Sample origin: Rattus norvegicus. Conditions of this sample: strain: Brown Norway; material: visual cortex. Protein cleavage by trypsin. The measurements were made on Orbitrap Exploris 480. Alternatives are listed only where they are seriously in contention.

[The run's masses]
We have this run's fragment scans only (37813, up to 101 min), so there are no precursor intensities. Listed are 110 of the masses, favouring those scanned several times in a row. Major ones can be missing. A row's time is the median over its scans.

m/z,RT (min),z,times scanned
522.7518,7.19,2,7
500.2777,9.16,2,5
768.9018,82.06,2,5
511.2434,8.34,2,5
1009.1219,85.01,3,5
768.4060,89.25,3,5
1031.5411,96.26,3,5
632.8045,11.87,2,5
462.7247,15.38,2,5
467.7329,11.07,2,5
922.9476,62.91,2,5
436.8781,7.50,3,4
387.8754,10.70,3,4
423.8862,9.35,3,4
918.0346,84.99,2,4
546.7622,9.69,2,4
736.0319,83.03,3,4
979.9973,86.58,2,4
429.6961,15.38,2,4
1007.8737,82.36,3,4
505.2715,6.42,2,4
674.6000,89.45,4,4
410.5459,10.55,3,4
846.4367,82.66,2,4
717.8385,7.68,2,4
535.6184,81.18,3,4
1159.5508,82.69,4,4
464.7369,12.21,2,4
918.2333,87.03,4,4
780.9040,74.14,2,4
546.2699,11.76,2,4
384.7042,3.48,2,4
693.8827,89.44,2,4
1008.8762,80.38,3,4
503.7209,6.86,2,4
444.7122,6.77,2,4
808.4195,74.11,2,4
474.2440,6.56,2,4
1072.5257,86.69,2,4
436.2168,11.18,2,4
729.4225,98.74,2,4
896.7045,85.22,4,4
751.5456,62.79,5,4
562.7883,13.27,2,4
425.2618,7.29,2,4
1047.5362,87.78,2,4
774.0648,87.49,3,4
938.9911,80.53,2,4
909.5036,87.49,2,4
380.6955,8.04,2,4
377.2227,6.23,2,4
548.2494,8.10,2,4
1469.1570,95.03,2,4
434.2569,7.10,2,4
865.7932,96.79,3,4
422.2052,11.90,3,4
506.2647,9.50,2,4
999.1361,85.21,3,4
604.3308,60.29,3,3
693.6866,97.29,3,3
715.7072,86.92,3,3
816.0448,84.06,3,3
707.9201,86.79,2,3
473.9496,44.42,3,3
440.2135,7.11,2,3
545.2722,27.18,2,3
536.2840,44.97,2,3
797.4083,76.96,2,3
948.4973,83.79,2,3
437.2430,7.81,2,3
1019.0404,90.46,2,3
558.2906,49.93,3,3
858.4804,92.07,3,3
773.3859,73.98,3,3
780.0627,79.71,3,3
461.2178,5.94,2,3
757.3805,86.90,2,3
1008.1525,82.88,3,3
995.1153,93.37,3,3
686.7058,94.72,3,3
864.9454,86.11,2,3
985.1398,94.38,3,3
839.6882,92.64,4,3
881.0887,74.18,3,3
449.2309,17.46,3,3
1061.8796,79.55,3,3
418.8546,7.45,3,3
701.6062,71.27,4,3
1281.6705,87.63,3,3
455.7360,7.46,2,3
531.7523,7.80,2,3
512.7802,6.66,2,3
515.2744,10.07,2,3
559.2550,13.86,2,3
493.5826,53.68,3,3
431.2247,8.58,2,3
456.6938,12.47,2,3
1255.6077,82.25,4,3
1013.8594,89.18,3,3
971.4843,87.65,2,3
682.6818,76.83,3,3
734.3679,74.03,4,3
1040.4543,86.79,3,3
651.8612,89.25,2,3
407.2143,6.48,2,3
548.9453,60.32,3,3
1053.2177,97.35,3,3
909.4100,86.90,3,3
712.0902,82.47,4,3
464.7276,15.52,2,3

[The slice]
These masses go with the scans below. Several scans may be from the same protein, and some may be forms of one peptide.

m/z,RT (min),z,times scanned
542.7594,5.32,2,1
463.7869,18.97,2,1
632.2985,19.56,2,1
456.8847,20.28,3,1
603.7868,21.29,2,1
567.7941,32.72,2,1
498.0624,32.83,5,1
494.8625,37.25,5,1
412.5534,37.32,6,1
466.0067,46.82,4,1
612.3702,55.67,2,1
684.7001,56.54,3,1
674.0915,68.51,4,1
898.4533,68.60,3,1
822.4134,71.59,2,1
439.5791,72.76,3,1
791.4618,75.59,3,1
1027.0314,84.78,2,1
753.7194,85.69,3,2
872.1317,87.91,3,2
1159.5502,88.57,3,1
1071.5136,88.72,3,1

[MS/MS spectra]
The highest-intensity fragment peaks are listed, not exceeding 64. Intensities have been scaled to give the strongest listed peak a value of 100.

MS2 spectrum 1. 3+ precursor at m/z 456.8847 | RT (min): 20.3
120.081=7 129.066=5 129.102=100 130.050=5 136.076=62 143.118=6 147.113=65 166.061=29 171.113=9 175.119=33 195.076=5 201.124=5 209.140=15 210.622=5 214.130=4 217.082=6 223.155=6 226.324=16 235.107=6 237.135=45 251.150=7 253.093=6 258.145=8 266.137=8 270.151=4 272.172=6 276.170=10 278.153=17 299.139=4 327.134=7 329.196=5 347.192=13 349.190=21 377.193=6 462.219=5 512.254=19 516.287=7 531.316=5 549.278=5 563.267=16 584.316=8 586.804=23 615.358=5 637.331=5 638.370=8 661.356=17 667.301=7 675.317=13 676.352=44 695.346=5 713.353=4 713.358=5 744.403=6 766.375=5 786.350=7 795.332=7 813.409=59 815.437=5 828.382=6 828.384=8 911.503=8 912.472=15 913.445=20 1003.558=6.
Sequence: NPSELDTEHAQK [90%]
From: Distrobrevin binding protein 1, isoform CRA_c (Dtnbp1, A6J727)
Fragment matches: y1-H2O at 129.102, y1 at 147.113, b2-NH3 at 195.076, y2-NH3 at 258.145, b3 at 299.139, y6-H2O at 695.346, y6 at 713.358, y7 at 828.384

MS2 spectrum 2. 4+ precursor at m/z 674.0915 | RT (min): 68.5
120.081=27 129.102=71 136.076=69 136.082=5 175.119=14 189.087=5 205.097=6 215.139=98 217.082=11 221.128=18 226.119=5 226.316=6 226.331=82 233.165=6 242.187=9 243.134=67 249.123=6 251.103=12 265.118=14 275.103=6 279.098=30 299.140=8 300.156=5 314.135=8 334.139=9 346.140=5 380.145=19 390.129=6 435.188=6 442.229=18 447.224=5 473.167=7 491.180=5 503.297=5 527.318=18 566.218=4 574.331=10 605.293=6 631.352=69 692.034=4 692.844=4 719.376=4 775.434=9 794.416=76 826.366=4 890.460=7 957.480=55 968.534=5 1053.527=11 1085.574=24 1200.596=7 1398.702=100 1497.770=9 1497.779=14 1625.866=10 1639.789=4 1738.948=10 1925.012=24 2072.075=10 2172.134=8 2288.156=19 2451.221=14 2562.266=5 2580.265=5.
Sequence: IEYDTFGELKVPTDKYYGAQTVR [99%]
From: Fumarate hydratase, mitochondrial (Fh, P14408)
Fragment matches: imm F at 120.081, imm Y at 136.076, y1 at 175.119, internal DT-CO at 189.087, internal FG at 205.097, a2 at 215.139, internal DT at 217.082, internal TF-CO at 221.128, internal LK at 242.187, b2 at 243.134, internal TF at 249.123, internal YD-CO at 251.103, internal YD at 279.098, internal GEL at 300.156, internal PTD at 314.135, internal FGE at 334.139, internal YDT at 380.145, internal TFGE at 435.188, internal PTDK at 442.229, internal FGEL at 447.224, y4 at 503.297, y5 at 574.331, internal PTDKY at 605.293, y6 at 631.352, y7 at 794.416, b7 at 826.366, y8 at 957.480, y9 at 1085.574, y10 at 1200.596, y12 at 1398.702, y13 at 1497.770, y14 at 1625.866, y15 at 1738.948, y17 at 1925.012, y18 at 2072.075, y20 at 2288.156, y21 at 2451.221, y22-H2O at 2562.266, y22 at 2580.265

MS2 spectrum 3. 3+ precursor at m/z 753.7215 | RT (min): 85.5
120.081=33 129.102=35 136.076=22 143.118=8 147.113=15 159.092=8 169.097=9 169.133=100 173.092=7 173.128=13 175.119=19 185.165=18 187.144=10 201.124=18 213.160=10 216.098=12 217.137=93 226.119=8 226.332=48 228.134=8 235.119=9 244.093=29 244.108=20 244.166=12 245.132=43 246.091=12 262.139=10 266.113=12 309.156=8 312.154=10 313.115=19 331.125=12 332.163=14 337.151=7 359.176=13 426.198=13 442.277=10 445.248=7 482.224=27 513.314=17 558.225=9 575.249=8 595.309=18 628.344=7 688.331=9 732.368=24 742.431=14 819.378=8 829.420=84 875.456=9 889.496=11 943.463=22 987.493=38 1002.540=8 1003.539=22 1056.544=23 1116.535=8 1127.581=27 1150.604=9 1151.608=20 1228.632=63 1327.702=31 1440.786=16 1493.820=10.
Sequence: LMNESLMLVTALNPHIGYDK [99%]
From: Fumarate hydratase, mitochondrial (Fh, P14408)
Fragment matches: y1-H2O at 129.102, imm Y at 136.076, y1 at 147.113, internal TA at 173.092, internal SL-CO at 173.128, internal LV-CO at 185.165, internal SL at 201.124, internal LV at 213.160, internal NE-CO at 216.098, a2 at 217.137, internal LN at 228.134, internal PH at 235.119, internal NE at 244.093, b2 at 245.132, internal MN at 246.091, y2 at 262.139, internal NES-H2O at 313.115, internal NES at 331.125, internal SLM at 332.163, b3 at 359.176, internal SLML at 445.248, y4 at 482.224, b5-NH3 at 558.225, b5 at 575.249, y5 at 595.309, b6 at 688.331, y6 at 732.368, b7 at 819.378, y7 at 829.420, y8 at 943.463, y9 at 1056.544, y10 at 1127.581, y11 at 1228.632, y12 at 1327.702, y13 at 1440.786

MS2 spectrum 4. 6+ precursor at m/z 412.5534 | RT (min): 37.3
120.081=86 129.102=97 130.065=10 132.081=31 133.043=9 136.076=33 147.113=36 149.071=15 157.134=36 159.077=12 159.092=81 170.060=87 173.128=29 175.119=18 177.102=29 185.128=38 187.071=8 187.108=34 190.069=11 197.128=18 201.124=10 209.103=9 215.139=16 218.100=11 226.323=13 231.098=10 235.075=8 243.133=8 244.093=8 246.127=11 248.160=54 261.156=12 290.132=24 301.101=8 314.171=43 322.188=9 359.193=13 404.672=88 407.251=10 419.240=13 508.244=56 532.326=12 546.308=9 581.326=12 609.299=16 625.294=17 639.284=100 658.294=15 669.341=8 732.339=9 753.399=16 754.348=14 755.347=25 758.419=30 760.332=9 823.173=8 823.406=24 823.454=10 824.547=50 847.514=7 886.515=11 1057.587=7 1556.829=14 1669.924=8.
Sequence: AIEMLGGELGSKKPVHPNDHVNK [90%]
From: Fumarate hydratase, mitochondrial (Fh, P14408)
Fragment matches: y1-H2O at 129.102, y1 at 147.113, a2 at 157.134, b2 at 185.128, y2 at 261.156, b3 at 314.171, y7 at 823.406, y14 at 1556.829, y15 at 1669.924

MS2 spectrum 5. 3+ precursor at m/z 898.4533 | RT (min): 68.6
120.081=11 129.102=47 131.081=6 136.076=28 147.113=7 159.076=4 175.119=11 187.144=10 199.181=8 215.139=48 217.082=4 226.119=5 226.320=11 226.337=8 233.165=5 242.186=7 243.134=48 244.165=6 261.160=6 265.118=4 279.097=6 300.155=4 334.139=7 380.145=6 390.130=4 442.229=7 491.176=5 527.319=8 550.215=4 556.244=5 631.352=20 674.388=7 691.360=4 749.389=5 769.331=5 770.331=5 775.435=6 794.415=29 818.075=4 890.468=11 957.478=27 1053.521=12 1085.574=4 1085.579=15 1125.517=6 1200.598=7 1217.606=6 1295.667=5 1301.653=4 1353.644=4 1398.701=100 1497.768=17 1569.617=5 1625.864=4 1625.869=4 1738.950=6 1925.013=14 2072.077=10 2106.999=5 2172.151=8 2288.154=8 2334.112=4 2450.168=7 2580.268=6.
Same neutral mass as scan 2, at another charge and at about the same time. Shared peaks include that scan's y12, y13, y14, y15, y17, y18, y20 and y22.
Sequence: IEYDTFGELKVPTDKYYGAQTVR [99%]
From: Fumarate hydratase, mitochondrial (Fh, P14408)
Fragment matches: imm F at 120.081, imm Y at 136.076, y1 at 175.119, a2 at 215.139, internal DT at 217.082, internal LK at 242.186, b2 at 243.134, internal YD at 279.097, internal GEL at 300.155, internal FGE at 334.139, internal YDT at 380.145, internal PTDK at 442.229, y6 at 631.352, y13^2 at 749.389, y7 at 794.415, y8 at 957.478, y9 at 1085.574, y10 at 1200.598, y21-NH3^2 at 1217.606, y11 at 1301.653, y12 at 1398.701, y13 at 1497.768, y14 at 1625.864, y15 at 1738.950, y17 at 1925.013, y18 at 2072.077, y20 at 2288.154, y22 at 2580.268

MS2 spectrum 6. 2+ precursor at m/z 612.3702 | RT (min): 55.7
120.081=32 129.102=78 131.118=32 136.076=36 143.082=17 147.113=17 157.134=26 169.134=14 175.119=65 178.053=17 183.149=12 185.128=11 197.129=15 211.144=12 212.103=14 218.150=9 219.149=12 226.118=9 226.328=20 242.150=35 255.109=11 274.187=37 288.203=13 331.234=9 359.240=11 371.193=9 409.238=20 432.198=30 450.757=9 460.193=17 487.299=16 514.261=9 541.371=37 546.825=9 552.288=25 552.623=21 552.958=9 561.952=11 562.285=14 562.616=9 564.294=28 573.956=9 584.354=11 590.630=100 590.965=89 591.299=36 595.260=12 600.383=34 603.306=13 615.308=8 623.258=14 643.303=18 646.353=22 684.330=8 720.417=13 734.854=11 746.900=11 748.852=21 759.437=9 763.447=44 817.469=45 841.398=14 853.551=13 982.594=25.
Sequence: LQEALQPILAK [90%]
From: Regulator of G-protein signaling 14 (Rgs14, O08773)
Fragment matches: y1-H2O at 129.102, y1 at 147.113, y2 at 218.150, b2 at 242.150, y3 at 331.234, b3 at 371.193, y5 at 541.371, y10-H2O^2 at 546.825, y8 at 853.551, y9 at 982.594

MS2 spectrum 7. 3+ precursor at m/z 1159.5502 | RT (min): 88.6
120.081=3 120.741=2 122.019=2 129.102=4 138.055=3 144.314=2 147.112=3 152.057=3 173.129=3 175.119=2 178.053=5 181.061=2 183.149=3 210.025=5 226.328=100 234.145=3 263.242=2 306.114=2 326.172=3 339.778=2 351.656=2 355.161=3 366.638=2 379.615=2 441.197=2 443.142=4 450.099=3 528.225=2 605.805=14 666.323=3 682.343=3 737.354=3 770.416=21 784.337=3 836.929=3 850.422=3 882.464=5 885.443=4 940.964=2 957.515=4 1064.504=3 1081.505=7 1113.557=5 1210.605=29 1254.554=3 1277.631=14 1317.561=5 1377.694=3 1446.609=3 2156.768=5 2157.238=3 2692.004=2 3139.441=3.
Sequence: GSSLSIHSLPSGPSSPFSTDEQPVASWAQSFER selected as M+1 [55%]
From: Regulator of G-protein signaling 14 (Rgs14, O08773), if the peptide is right
Fragment matches: imm F at 120.081, y1 at 175.119, y5 at 666.323, b7 at 682.343, y6 at 737.354, b9 at 882.464, y9 at 1081.505, y11 at 1277.631

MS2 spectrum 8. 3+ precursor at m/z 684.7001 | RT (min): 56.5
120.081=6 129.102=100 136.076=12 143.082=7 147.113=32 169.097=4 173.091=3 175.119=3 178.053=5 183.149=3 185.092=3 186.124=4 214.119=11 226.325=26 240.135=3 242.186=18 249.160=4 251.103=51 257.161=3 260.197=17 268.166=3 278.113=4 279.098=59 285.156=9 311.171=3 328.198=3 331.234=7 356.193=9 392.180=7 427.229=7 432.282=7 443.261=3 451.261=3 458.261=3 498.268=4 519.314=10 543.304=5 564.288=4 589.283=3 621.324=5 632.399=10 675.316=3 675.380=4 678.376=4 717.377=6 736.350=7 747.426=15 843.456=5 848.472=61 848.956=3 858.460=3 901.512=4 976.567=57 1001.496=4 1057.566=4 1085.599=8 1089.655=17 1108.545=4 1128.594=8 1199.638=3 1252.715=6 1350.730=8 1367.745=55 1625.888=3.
Sequence: AAAAAAAAAAAAAAGAAGKETPAAGK [90%]
From: Solute carrier family 12 member 2 (Slc12a2, E9PTX9)
Fragment matches: y1-H2O at 129.102, b2 at 143.082, y1 at 147.113, a3 at 186.124, b3 at 214.119, y3-H2O at 257.161, b4 at 285.156, y4-H2O at 328.198, b5 at 356.193, b6 at 427.229, y5 at 443.261, b7 at 498.268, y21^2 at 848.956, y12 at 1057.566, y13 at 1128.594, y14 at 1199.638

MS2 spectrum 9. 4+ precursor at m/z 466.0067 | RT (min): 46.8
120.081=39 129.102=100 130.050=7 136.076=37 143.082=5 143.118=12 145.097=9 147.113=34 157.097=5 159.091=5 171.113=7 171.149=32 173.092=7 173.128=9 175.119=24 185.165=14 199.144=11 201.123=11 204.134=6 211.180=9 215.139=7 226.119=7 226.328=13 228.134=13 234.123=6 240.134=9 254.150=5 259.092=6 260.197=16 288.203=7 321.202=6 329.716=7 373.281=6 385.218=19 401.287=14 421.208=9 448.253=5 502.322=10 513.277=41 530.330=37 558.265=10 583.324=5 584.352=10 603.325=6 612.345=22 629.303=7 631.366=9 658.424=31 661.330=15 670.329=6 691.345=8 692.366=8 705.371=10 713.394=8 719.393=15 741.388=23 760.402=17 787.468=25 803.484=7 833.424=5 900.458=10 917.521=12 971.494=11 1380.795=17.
Sequence: YKDIIRQPSEEEIIK [99%]
From: Astrocytic phosphoprotein PEA-15 (Pea15, Q5U318)
Fragment matches: y1-H2O at 129.102, imm Y at 136.076, y1 at 147.113, y2 at 260.197, y3 at 373.281, y4 at 502.322, y5 at 631.366, y6 at 760.402, b7 at 917.521
Another precursor seems to contribute: RLDQVEKELLR/3 at m/z 466.94, with y1 at 175.119, y2 at 288.203, b3 at 385.218, y3 at 401.287, b4 at 513.277, y4 at 530.330, b5 at 612.345, y5 at 658.424, b6 at 741.388, y6 at 787.468

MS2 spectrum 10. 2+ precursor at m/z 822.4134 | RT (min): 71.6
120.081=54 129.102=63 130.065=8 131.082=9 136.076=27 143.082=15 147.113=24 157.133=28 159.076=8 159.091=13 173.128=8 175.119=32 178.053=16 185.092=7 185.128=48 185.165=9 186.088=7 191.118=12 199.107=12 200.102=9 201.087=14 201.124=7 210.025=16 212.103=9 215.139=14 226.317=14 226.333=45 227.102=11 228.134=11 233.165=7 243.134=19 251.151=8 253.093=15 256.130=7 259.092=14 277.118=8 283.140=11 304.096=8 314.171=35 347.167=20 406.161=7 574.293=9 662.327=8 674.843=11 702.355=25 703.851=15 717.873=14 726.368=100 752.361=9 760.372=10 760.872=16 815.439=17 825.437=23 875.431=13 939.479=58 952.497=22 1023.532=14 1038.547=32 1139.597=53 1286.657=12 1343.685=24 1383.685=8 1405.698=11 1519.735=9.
Sequence: AAGTGFTVNVPWNGPR [90%]
From: Protein deacetylase HDAC6 (Hdac6, A0A8I6GM68)
Fragment matches: imm F at 120.081, b2 at 143.082, imm W at 159.091, y1 at 175.119, b3 at 200.102, b4-H2O at 283.140, y6 at 726.368, y7 at 825.437, y8 at 939.479, y9 at 1038.547, y10 at 1139.597, y11 at 1286.657, y12 at 1343.685

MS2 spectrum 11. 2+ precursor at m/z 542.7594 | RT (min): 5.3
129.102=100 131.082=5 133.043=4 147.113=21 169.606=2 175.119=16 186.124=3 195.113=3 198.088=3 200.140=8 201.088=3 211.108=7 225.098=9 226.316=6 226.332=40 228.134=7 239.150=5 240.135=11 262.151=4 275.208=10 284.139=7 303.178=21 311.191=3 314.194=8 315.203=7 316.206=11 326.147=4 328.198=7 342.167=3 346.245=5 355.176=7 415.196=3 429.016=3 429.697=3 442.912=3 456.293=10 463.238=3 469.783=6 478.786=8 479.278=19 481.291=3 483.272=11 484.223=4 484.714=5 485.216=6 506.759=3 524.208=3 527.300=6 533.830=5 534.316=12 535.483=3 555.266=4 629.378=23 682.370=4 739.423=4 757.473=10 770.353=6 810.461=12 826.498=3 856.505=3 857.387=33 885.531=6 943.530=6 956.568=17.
Sequence: VQSSGAHDQR [99%]
From: Regulator of G-protein signaling 14 (Rgs14, O08773)
Fragment matches: y1 at 175.119, a2 at 200.140, b2-NH3 at 211.108, b2 at 228.134, y2 at 303.178, y6^2 at 342.167, y9-H2O^2 at 484.223, y9-NH3^2 at 484.714, y9-NH3^2+i at 485.216, y4 at 555.266, y7 at 770.353, y8 at 857.387
Another precursor seems to contribute: KAQKPWAKK/2 at m/z 542.83, with y1 at 147.113, y2 at 275.208, b3 at 328.198, y3 at 346.245, b4 at 456.293, y5 at 629.378, b6 at 739.423, y6 at 757.473, b7 at 810.461, y7 at 885.531, y8 at 956.568

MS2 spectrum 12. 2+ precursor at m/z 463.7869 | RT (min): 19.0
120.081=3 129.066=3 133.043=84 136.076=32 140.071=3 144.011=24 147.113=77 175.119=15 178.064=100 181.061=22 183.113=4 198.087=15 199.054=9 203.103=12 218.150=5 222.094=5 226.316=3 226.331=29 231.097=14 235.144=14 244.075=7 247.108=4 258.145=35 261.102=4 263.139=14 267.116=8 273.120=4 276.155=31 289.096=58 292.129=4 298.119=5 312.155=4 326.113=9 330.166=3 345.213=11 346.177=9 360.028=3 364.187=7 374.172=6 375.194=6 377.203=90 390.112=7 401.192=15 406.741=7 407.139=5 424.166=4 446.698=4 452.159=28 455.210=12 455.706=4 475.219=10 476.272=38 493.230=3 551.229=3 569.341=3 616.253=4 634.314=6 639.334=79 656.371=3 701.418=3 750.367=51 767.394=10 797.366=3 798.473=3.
Sequence: KPTAALPTK [90%]
From: Protein deacetylase HDAC6 (Hdac6, A0A8I6GM68)
Fragment matches: y1 at 147.113, b5^2 at 235.144, y3 at 345.213, y7 at 701.418, y8 at 798.473
Another precursor seems to contribute: C[Carbamidomethyl]QYVTEK/2 at m/z 464.22, with y2 at 276.155, b2 at 289.096, y3 at 377.203, b3 at 452.159, y4 at 476.272, b4 at 551.229, y5 at 639.334, y6 at 767.394

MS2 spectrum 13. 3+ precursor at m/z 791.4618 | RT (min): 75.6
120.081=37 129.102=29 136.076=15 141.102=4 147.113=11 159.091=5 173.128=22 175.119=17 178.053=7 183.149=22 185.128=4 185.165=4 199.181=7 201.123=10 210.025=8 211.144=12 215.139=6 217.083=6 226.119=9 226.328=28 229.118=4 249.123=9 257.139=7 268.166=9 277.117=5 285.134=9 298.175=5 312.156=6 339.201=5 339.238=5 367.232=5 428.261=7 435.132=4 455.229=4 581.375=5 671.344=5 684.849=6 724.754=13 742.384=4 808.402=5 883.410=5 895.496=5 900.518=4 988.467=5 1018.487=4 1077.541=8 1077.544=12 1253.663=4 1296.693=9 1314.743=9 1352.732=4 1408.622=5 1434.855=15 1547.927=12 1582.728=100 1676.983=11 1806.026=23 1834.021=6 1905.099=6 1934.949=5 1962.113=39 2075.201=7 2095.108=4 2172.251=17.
Sequence: SLPLGVEELGQLPLAEGRPLRK [90%]
From: Regulator of G-protein signaling 14 (Rgs14, O08773)
Fragment matches: y1-H2O at 129.102, y1 at 147.113, a2 at 173.128, b2 at 201.123, internal PLG at 268.166, b3 at 298.175, internal QLP at 339.201, internal PLGV at 367.232, y7^2 at 428.261, y20^3 at 724.754, y13 at 1434.855, y14 at 1547.927, y15 at 1676.983, y16 at 1806.026, y17 at 1905.099, y18 at 1962.113, y19 at 2075.201, y20 at 2172.251

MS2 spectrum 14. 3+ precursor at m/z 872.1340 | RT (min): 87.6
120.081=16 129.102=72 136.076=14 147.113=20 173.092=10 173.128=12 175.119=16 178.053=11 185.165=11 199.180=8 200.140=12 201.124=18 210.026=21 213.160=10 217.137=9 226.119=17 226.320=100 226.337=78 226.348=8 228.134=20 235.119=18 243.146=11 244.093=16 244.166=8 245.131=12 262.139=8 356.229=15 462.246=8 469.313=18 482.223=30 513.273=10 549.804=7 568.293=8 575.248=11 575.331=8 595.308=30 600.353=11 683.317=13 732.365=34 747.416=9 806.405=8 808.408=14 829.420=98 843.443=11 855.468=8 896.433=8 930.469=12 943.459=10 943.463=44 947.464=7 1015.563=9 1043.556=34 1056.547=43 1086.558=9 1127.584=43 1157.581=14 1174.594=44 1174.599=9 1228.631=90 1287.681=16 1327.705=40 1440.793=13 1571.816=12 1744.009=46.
Relative to scan 3, this peptide measures about 355.24 Da heavier. Shared peaks include that scan's y6, y7, y8, y9, y10, y11, y12 and y13. Shifted by that mass: scan 3's b5 to 930.469 (b8 here), b6 to 1043.556 (b9 here), b7 to 1174.594 (b10 here).
Sequence: INKLMNESLMLVTALNPHIGYDK [90%]
From: Fumarate hydratase, mitochondrial (Fh, P14408)
Fragment matches: y1-H2O at 129.102, imm Y at 136.076, y1 at 147.113, internal TA at 173.092, internal SL-CO at 173.128, internal LV-CO at 185.165, a2 at 200.140, internal SL at 201.124, internal LV at 213.160, internal LM-CO at 217.137, b2 at 228.134, internal PH at 235.119, internal NK at 243.146, internal NE at 244.093, internal LM at 245.131, y2 at 262.139, b3 at 356.229, internal LNPH at 462.246, b4 at 469.313, y4 at 482.223, b9-H2O^2 at 513.273, y5 at 595.308, b5 at 600.353, internal PHIGYD at 683.317, y6 at 732.365, y7 at 829.420, b7 at 843.443, b8 at 930.469, y8 at 943.463, a9 at 1015.563, b9 at 1043.556, y9 at 1056.547, y10 at 1127.584, b10 at 1174.594, y11 at 1228.631, b11 at 1287.681, y12 at 1327.705, y13 at 1440.793, y14 at 1571.816

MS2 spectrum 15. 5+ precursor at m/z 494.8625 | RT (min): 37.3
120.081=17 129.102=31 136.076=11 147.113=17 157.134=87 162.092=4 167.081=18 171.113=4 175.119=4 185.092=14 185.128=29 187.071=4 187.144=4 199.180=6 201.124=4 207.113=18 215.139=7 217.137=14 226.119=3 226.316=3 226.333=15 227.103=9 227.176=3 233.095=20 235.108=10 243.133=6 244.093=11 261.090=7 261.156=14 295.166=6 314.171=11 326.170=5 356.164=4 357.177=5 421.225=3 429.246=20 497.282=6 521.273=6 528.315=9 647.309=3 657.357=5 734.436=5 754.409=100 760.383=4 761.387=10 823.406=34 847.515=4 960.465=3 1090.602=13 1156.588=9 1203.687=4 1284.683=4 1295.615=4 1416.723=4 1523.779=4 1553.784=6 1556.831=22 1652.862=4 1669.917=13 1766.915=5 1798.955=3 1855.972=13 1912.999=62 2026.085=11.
The same neutral mass as scan 4, at another charge and at about the same time. The peaks in common include that scan's b2, b3, y1, y2, y7, y14 and y15.
Sequence: AIEMLGGELGSKKPVHPNDHVNK [99%]
From: Fumarate hydratase, mitochondrial (Fh, P14408)
Fragment matches: y1-H2O at 129.102, y1 at 147.113, a2 at 157.134, internal LG at 171.113, b2 at 185.128, internal GE at 187.071, internal IE-CO at 215.139, internal EM-CO at 233.095, internal IE at 243.133, internal GGE at 244.093, internal EM at 261.090, y2 at 261.156, b3 at 314.171, internal LGGE at 357.177, y4 at 497.282, y7 at 823.406, y8 at 960.465, y10 at 1156.588, y11 at 1284.683, y14 at 1556.831, y15 at 1669.917, y16 at 1798.955, y17 at 1855.972, y18 at 1912.999, y19 at 2026.085

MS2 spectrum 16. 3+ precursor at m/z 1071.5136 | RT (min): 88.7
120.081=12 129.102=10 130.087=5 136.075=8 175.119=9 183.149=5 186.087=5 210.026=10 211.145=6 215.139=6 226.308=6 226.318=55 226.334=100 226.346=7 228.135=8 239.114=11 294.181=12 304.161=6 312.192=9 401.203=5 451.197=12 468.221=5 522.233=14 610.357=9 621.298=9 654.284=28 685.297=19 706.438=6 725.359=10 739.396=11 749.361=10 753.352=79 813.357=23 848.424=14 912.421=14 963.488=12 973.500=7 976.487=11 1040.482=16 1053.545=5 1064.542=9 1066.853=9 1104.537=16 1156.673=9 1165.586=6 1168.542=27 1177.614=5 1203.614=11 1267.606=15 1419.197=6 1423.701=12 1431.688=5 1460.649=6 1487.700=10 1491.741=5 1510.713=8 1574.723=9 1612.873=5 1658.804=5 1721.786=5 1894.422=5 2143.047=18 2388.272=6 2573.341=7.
Sequence: THTQDAVPLTLGQEFSGYVQQVQYAM[Oxidation]ER [99%]
From: Fumarate hydratase, mitochondrial (Fh, P14408)
Fragment matches: imm F at 120.081, imm Y at 136.075, y1 at 175.119, internal PL-CO at 183.149, internal GQ at 186.087, internal PL at 211.145, internal LT at 215.139, internal VQ at 228.135, b2 at 239.114, internal PLT-H2O at 294.181, y2 at 304.161, internal PLT at 312.192, y3 at 451.197, b4 at 468.221, y4 at 522.233, internal PLTLGQ at 610.357, y5-CH4SO at 621.298, b6 at 654.284, y5 at 685.297, a7 at 725.359, y6-CH4SO at 749.361, b7 at 753.352, y6 at 813.357, y7-CH4SO at 848.424, y7 at 912.421, b9 at 963.488, y8-CH4SO at 976.487, y8 at 1040.482, b10 at 1064.542, y9-CH4SO at 1104.537, y9 at 1168.542, b11 at 1177.614, y10-CH4SO at 1203.614, y10 at 1267.606, y12-CH4SO at 1423.701, y12 at 1487.700, b14 at 1491.741, b27-H2O^2 at 1510.713, y13 at 1574.723, y14 at 1721.786

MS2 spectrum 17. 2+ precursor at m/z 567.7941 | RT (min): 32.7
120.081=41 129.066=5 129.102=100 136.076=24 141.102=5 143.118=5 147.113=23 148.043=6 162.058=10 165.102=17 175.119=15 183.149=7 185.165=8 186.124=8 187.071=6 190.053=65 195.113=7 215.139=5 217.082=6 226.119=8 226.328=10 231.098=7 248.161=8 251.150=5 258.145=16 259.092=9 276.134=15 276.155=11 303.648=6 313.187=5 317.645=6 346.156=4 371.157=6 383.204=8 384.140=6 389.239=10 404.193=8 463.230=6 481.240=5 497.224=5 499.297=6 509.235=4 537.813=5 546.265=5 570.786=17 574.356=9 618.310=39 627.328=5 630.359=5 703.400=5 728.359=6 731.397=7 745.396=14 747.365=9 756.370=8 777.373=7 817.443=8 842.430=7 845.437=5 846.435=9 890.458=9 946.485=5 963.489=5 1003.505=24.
Sequence: FQQIPASDTK [99%]
From: Regulator of G-protein signaling 14 (Rgs14, O08773)
Fragment matches: imm F at 120.081, y1-H2O at 129.102, y1 at 147.113, y2 at 248.161, b2 at 276.134, internal PASD at 371.157, b3 at 404.193, y6 at 618.310, y7 at 731.397, y8-NH3 at 842.430

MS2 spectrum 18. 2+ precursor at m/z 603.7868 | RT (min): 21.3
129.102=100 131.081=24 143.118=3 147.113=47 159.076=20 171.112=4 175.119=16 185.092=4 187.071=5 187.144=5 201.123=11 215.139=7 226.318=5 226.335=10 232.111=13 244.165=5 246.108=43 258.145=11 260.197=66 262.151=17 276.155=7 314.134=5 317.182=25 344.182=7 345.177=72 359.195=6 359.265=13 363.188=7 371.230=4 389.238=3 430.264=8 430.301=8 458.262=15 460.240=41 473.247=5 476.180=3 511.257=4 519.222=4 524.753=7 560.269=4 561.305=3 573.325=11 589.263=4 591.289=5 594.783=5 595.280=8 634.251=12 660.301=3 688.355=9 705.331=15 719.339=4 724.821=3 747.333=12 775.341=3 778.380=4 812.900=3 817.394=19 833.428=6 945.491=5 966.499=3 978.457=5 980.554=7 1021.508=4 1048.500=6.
Sequence: SACKEDIPSEK [99%]
From: Astrocytic phosphoprotein PEA-15 (Pea15, Q5U318)
Fragment matches: y1-H2O at 129.102, a2 at 131.081, y1 at 147.113, b2 at 159.076, internal PS at 185.092, internal CK at 232.111, y2-H2O at 258.145, y2 at 276.155, internal PSE at 314.134, y3-H2O at 345.177, y3 at 363.188, y4 at 460.240, y8^2 at 473.247, internal CKED at 476.180, b5 at 519.222, y9^2 at 524.753, y10^2 at 560.269, y5 at 573.325, precursor-H2O^2 at 594.783, b6 at 634.251, y6 at 688.355, a7 at 719.339, b7 at 747.333, y7 at 817.394, y8 at 945.491, y9 at 1048.500

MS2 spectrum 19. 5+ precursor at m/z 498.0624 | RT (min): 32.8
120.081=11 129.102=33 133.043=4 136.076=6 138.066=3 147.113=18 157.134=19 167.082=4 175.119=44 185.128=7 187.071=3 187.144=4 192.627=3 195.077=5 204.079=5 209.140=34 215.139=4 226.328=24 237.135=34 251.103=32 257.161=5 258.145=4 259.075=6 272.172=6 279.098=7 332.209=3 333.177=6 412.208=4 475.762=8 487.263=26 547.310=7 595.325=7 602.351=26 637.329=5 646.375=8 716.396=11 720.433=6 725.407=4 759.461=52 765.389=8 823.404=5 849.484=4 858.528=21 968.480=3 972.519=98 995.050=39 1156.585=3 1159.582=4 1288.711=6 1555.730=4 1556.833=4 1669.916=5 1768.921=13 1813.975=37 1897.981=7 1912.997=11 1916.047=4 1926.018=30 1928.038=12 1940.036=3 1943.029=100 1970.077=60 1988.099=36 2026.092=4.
Relative to scan 4, this peptide measures about 16.00 Da heavier. Recurring here: that scan's b2, y1, y7, y14 and y15.
Sequence: AIEM[Oxidation]LGGELGSKKPVHPNDHVNK [90%]
From: Fumarate hydratase, mitochondrial (Fh, P14408)
Fragment matches: y1-H2O at 129.102, y1 at 147.113, a2 at 157.134, b2 at 185.128, y7^2 at 412.208, y7 at 823.404, y10 at 1156.585, y14 at 1556.833, y15 at 1669.916, y18 at 1912.997, b19-CH4SO at 1926.018, y19 at 2026.092
Another precursor seems to contribute: HVLVTLGEK/2 at m/z 498.30, with b2 at 237.135, y3 at 333.177, y5 at 547.310, y6 at 646.375, y7 at 759.461, b8 at 849.484, y8 at 858.528

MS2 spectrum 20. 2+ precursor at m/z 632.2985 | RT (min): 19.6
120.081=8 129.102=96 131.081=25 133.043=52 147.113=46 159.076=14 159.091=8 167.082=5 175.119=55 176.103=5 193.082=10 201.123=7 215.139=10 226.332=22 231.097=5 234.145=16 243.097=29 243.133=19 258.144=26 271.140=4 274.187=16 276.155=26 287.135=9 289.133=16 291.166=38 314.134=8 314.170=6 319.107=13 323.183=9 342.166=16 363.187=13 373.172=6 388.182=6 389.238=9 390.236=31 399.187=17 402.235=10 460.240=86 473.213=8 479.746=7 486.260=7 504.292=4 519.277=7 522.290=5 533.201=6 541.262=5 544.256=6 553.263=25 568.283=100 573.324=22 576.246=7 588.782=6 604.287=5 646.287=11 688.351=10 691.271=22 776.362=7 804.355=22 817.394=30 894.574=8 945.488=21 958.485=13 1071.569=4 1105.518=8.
Compared with scan 18, this peptide measures about 57.02 Da heavier. Shared peaks include that scan's y1, y2, y3, y4, y5, y6, y7 and y8. Shifted by that mass, divided by the ion's charge: that scan's b5 to 576.246, b6 to 691.271, b7 to 804.355, y9 to 1105.518, y9^2 to 553.263.
Sequence: SAC[Carbamidomethyl]KEDIPSEK [99%]
From: Astrocytic phosphoprotein PEA-15 (Pea15, Q5U318)
Fragment matches: y1-H2O at 129.102, a2 at 131.081, imm C(cam) at 133.043, y1 at 147.113, b2 at 159.076, y2-H2O at 258.144, y2 at 276.155, internal PSE at 314.134, b3 at 319.107, y3 at 363.187, internal KED at 373.172, y4 at 460.240, internal C[Carbamidomethyl]KED at 533.201, y9-H2O^2 at 544.256, y9^2 at 553.263, y5 at 573.324, b5 at 576.246, y10^2 at 588.782, y6 at 688.351, b6 at 691.271, a7 at 776.362, b7 at 804.355, y7 at 817.394, y8 at 945.488, y9 at 1105.518

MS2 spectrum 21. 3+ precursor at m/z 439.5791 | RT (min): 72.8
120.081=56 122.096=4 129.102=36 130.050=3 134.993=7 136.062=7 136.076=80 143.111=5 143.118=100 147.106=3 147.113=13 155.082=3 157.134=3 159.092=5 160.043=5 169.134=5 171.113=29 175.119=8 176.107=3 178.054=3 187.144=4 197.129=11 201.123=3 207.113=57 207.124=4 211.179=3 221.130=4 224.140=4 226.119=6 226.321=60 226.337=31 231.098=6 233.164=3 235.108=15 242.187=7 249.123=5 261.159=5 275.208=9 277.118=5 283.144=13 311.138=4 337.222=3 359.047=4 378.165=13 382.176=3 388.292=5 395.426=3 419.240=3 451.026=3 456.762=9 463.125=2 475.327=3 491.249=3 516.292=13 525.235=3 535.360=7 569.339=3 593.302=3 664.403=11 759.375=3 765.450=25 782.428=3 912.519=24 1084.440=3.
Sequence: GLAYFTEFLKK [99%]
From: Regulator of G-protein signaling 14 (Rgs14, O08773)
Fragment matches: imm F at 120.081, y1-H2O at 129.102, imm Y at 136.076, a2 at 143.118, y1 at 147.113, b2 at 171.113, internal AY-CO at 207.113, internal FT-CO at 221.130, b3-H2O at 224.140, internal TE at 231.098, internal FL-CO at 233.164, internal AY at 235.108, internal LK at 242.187, internal FT at 249.123, internal FL at 261.159, y2 at 275.208, internal EF at 277.118, internal YF-CO at 283.144, internal YF at 311.138, internal FTE at 378.165, internal AYF at 382.176, y3 at 388.292, y7^2 at 456.762, internal TEFL at 491.249, internal FTEF at 525.235, y4 at 535.360, y5 at 664.403, y6 at 765.450, y7 at 912.519

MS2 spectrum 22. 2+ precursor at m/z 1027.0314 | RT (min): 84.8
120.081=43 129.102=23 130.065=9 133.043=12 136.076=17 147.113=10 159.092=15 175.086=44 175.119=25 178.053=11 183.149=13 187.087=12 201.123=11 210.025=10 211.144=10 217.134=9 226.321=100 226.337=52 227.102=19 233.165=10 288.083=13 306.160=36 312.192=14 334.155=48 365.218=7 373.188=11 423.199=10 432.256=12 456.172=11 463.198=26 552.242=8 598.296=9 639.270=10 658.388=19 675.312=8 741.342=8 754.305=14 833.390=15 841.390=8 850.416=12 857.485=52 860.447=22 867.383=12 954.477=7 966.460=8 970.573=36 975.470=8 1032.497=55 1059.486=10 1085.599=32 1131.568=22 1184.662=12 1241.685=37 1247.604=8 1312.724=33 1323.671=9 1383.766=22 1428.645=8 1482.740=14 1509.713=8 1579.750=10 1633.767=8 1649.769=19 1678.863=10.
Sequence: DGDAPLTAAGVDLPGTAVLSGR [99%]
From: Solute carrier family 12 member 2 (Slc12a2, E9PTX9)
Fragment matches: y1 at 175.119, b3 at 288.083, internal PLT at 312.192, y4 at 432.256, b5 at 456.172, b8 at 741.342, y9 at 857.485, y10 at 970.573, y11 at 1085.599, y12 at 1184.662, y13 at 1241.685, y14 at 1312.724, y15 at 1383.766
Another precursor seems to contribute: FWEVISDEHGIDPSGNYVGDSDLQLER/3 at m/z 1026.47, with b2 at 334.155, b3 at 463.198, y5 at 658.388, y7 at 860.447, y8 at 975.470, y9 at 1032.497, y10 at 1131.568, b12 at 1428.645, y15 at 1649.769

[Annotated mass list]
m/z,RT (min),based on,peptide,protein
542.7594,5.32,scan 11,VQSSGAHDQR,Rgs14
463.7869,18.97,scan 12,KPTAALPTK,Hdac6
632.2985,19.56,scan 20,SAC[Carbamidomethyl]KEDIPSEK,Pea15
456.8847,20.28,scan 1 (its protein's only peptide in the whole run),NPSELDTEHAQK,Dtnbp1 (rests on one peptide)
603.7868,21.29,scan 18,SACKEDIPSEK,Pea15
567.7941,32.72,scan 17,FQQIPASDTK,Rgs14
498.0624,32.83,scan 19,AIEM[Oxidation]LGGELGSKKPVHPNDHVNK,Fh
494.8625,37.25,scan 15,AIEMLGGELGSKKPVHPNDHVNK,Fh
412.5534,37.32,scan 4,AIEMLGGELGSKKPVHPNDHVNK,Fh
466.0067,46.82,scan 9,YKDIIRQPSEEEIIK,Pea15
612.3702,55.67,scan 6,LQEALQPILAK,Rgs14
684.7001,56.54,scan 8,AAAAAAAAAAAAAAGAAGKETPAAGK,Slc12a2
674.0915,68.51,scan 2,IEYDTFGELKVPTDKYYGAQTVR,Fh
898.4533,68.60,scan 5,IEYDTFGELKVPTDKYYGAQTVR,Fh
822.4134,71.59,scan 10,AAGTGFTVNVPWNGPR,Hdac6
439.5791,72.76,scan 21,GLAYFTEFLKK,Rgs14
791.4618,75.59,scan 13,SLPLGVEELGQLPLAEGRPLRK,Rgs14
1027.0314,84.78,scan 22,DGDAPLTAAGVDLPGTAVLSGR,Slc12a2
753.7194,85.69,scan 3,LMNESLMLVTALNPHIGYDK,Fh
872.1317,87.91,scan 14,INKLMNESLMLVTALNPHIGYDK,Fh
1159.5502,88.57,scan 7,GSSLSIHSLPSGPSSPFSTDEQPVASWAQSFER selected as M+1 (uncertain),"Rgs14, if the peptide is right"
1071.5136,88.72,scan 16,THTQDAVPLTLGQEFSGYVQQVQYAM[Oxidation]ER,Fh

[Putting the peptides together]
- Scans 2, 3, 4, 5, 14, 15, 16 and 19: 5 peptides of Fumarate hydratase, mitochondrial (Fh, P14408). These scans cover residues 49-71, 158-180, 231-258 and 442-464 of its 507 residues.
- Scans 6, 11, 13, 17 and 21: 5 peptides of Regulator of G-protein signaling 14 (Rgs14, O08773). These scans cover residues 77-87, 103-112, 218-239, 395-405 and 507-516 of its 544 residues. Scan 7 may belong here too.
- Scans 8 and 22: 2 peptides of Solute carrier family 12 member 2 (Slc12a2, E9PTX9). These scans cover residues 18-39 and 89-114 of its 1203 residues.
- Scans 9, 18 and 20: 2 peptides of Astrocytic phosphoprotein PEA-15 (Pea15, Q5U318). These scans cover residues 25-35 and 108-122 of its 130 residues.
- Scans 10 and 12: 2 peptides of Protein deacetylase HDAC6 (Hdac6, A0A8I6GM68). These scans cover residues 724-739 and 911-919 of its 1183 residues.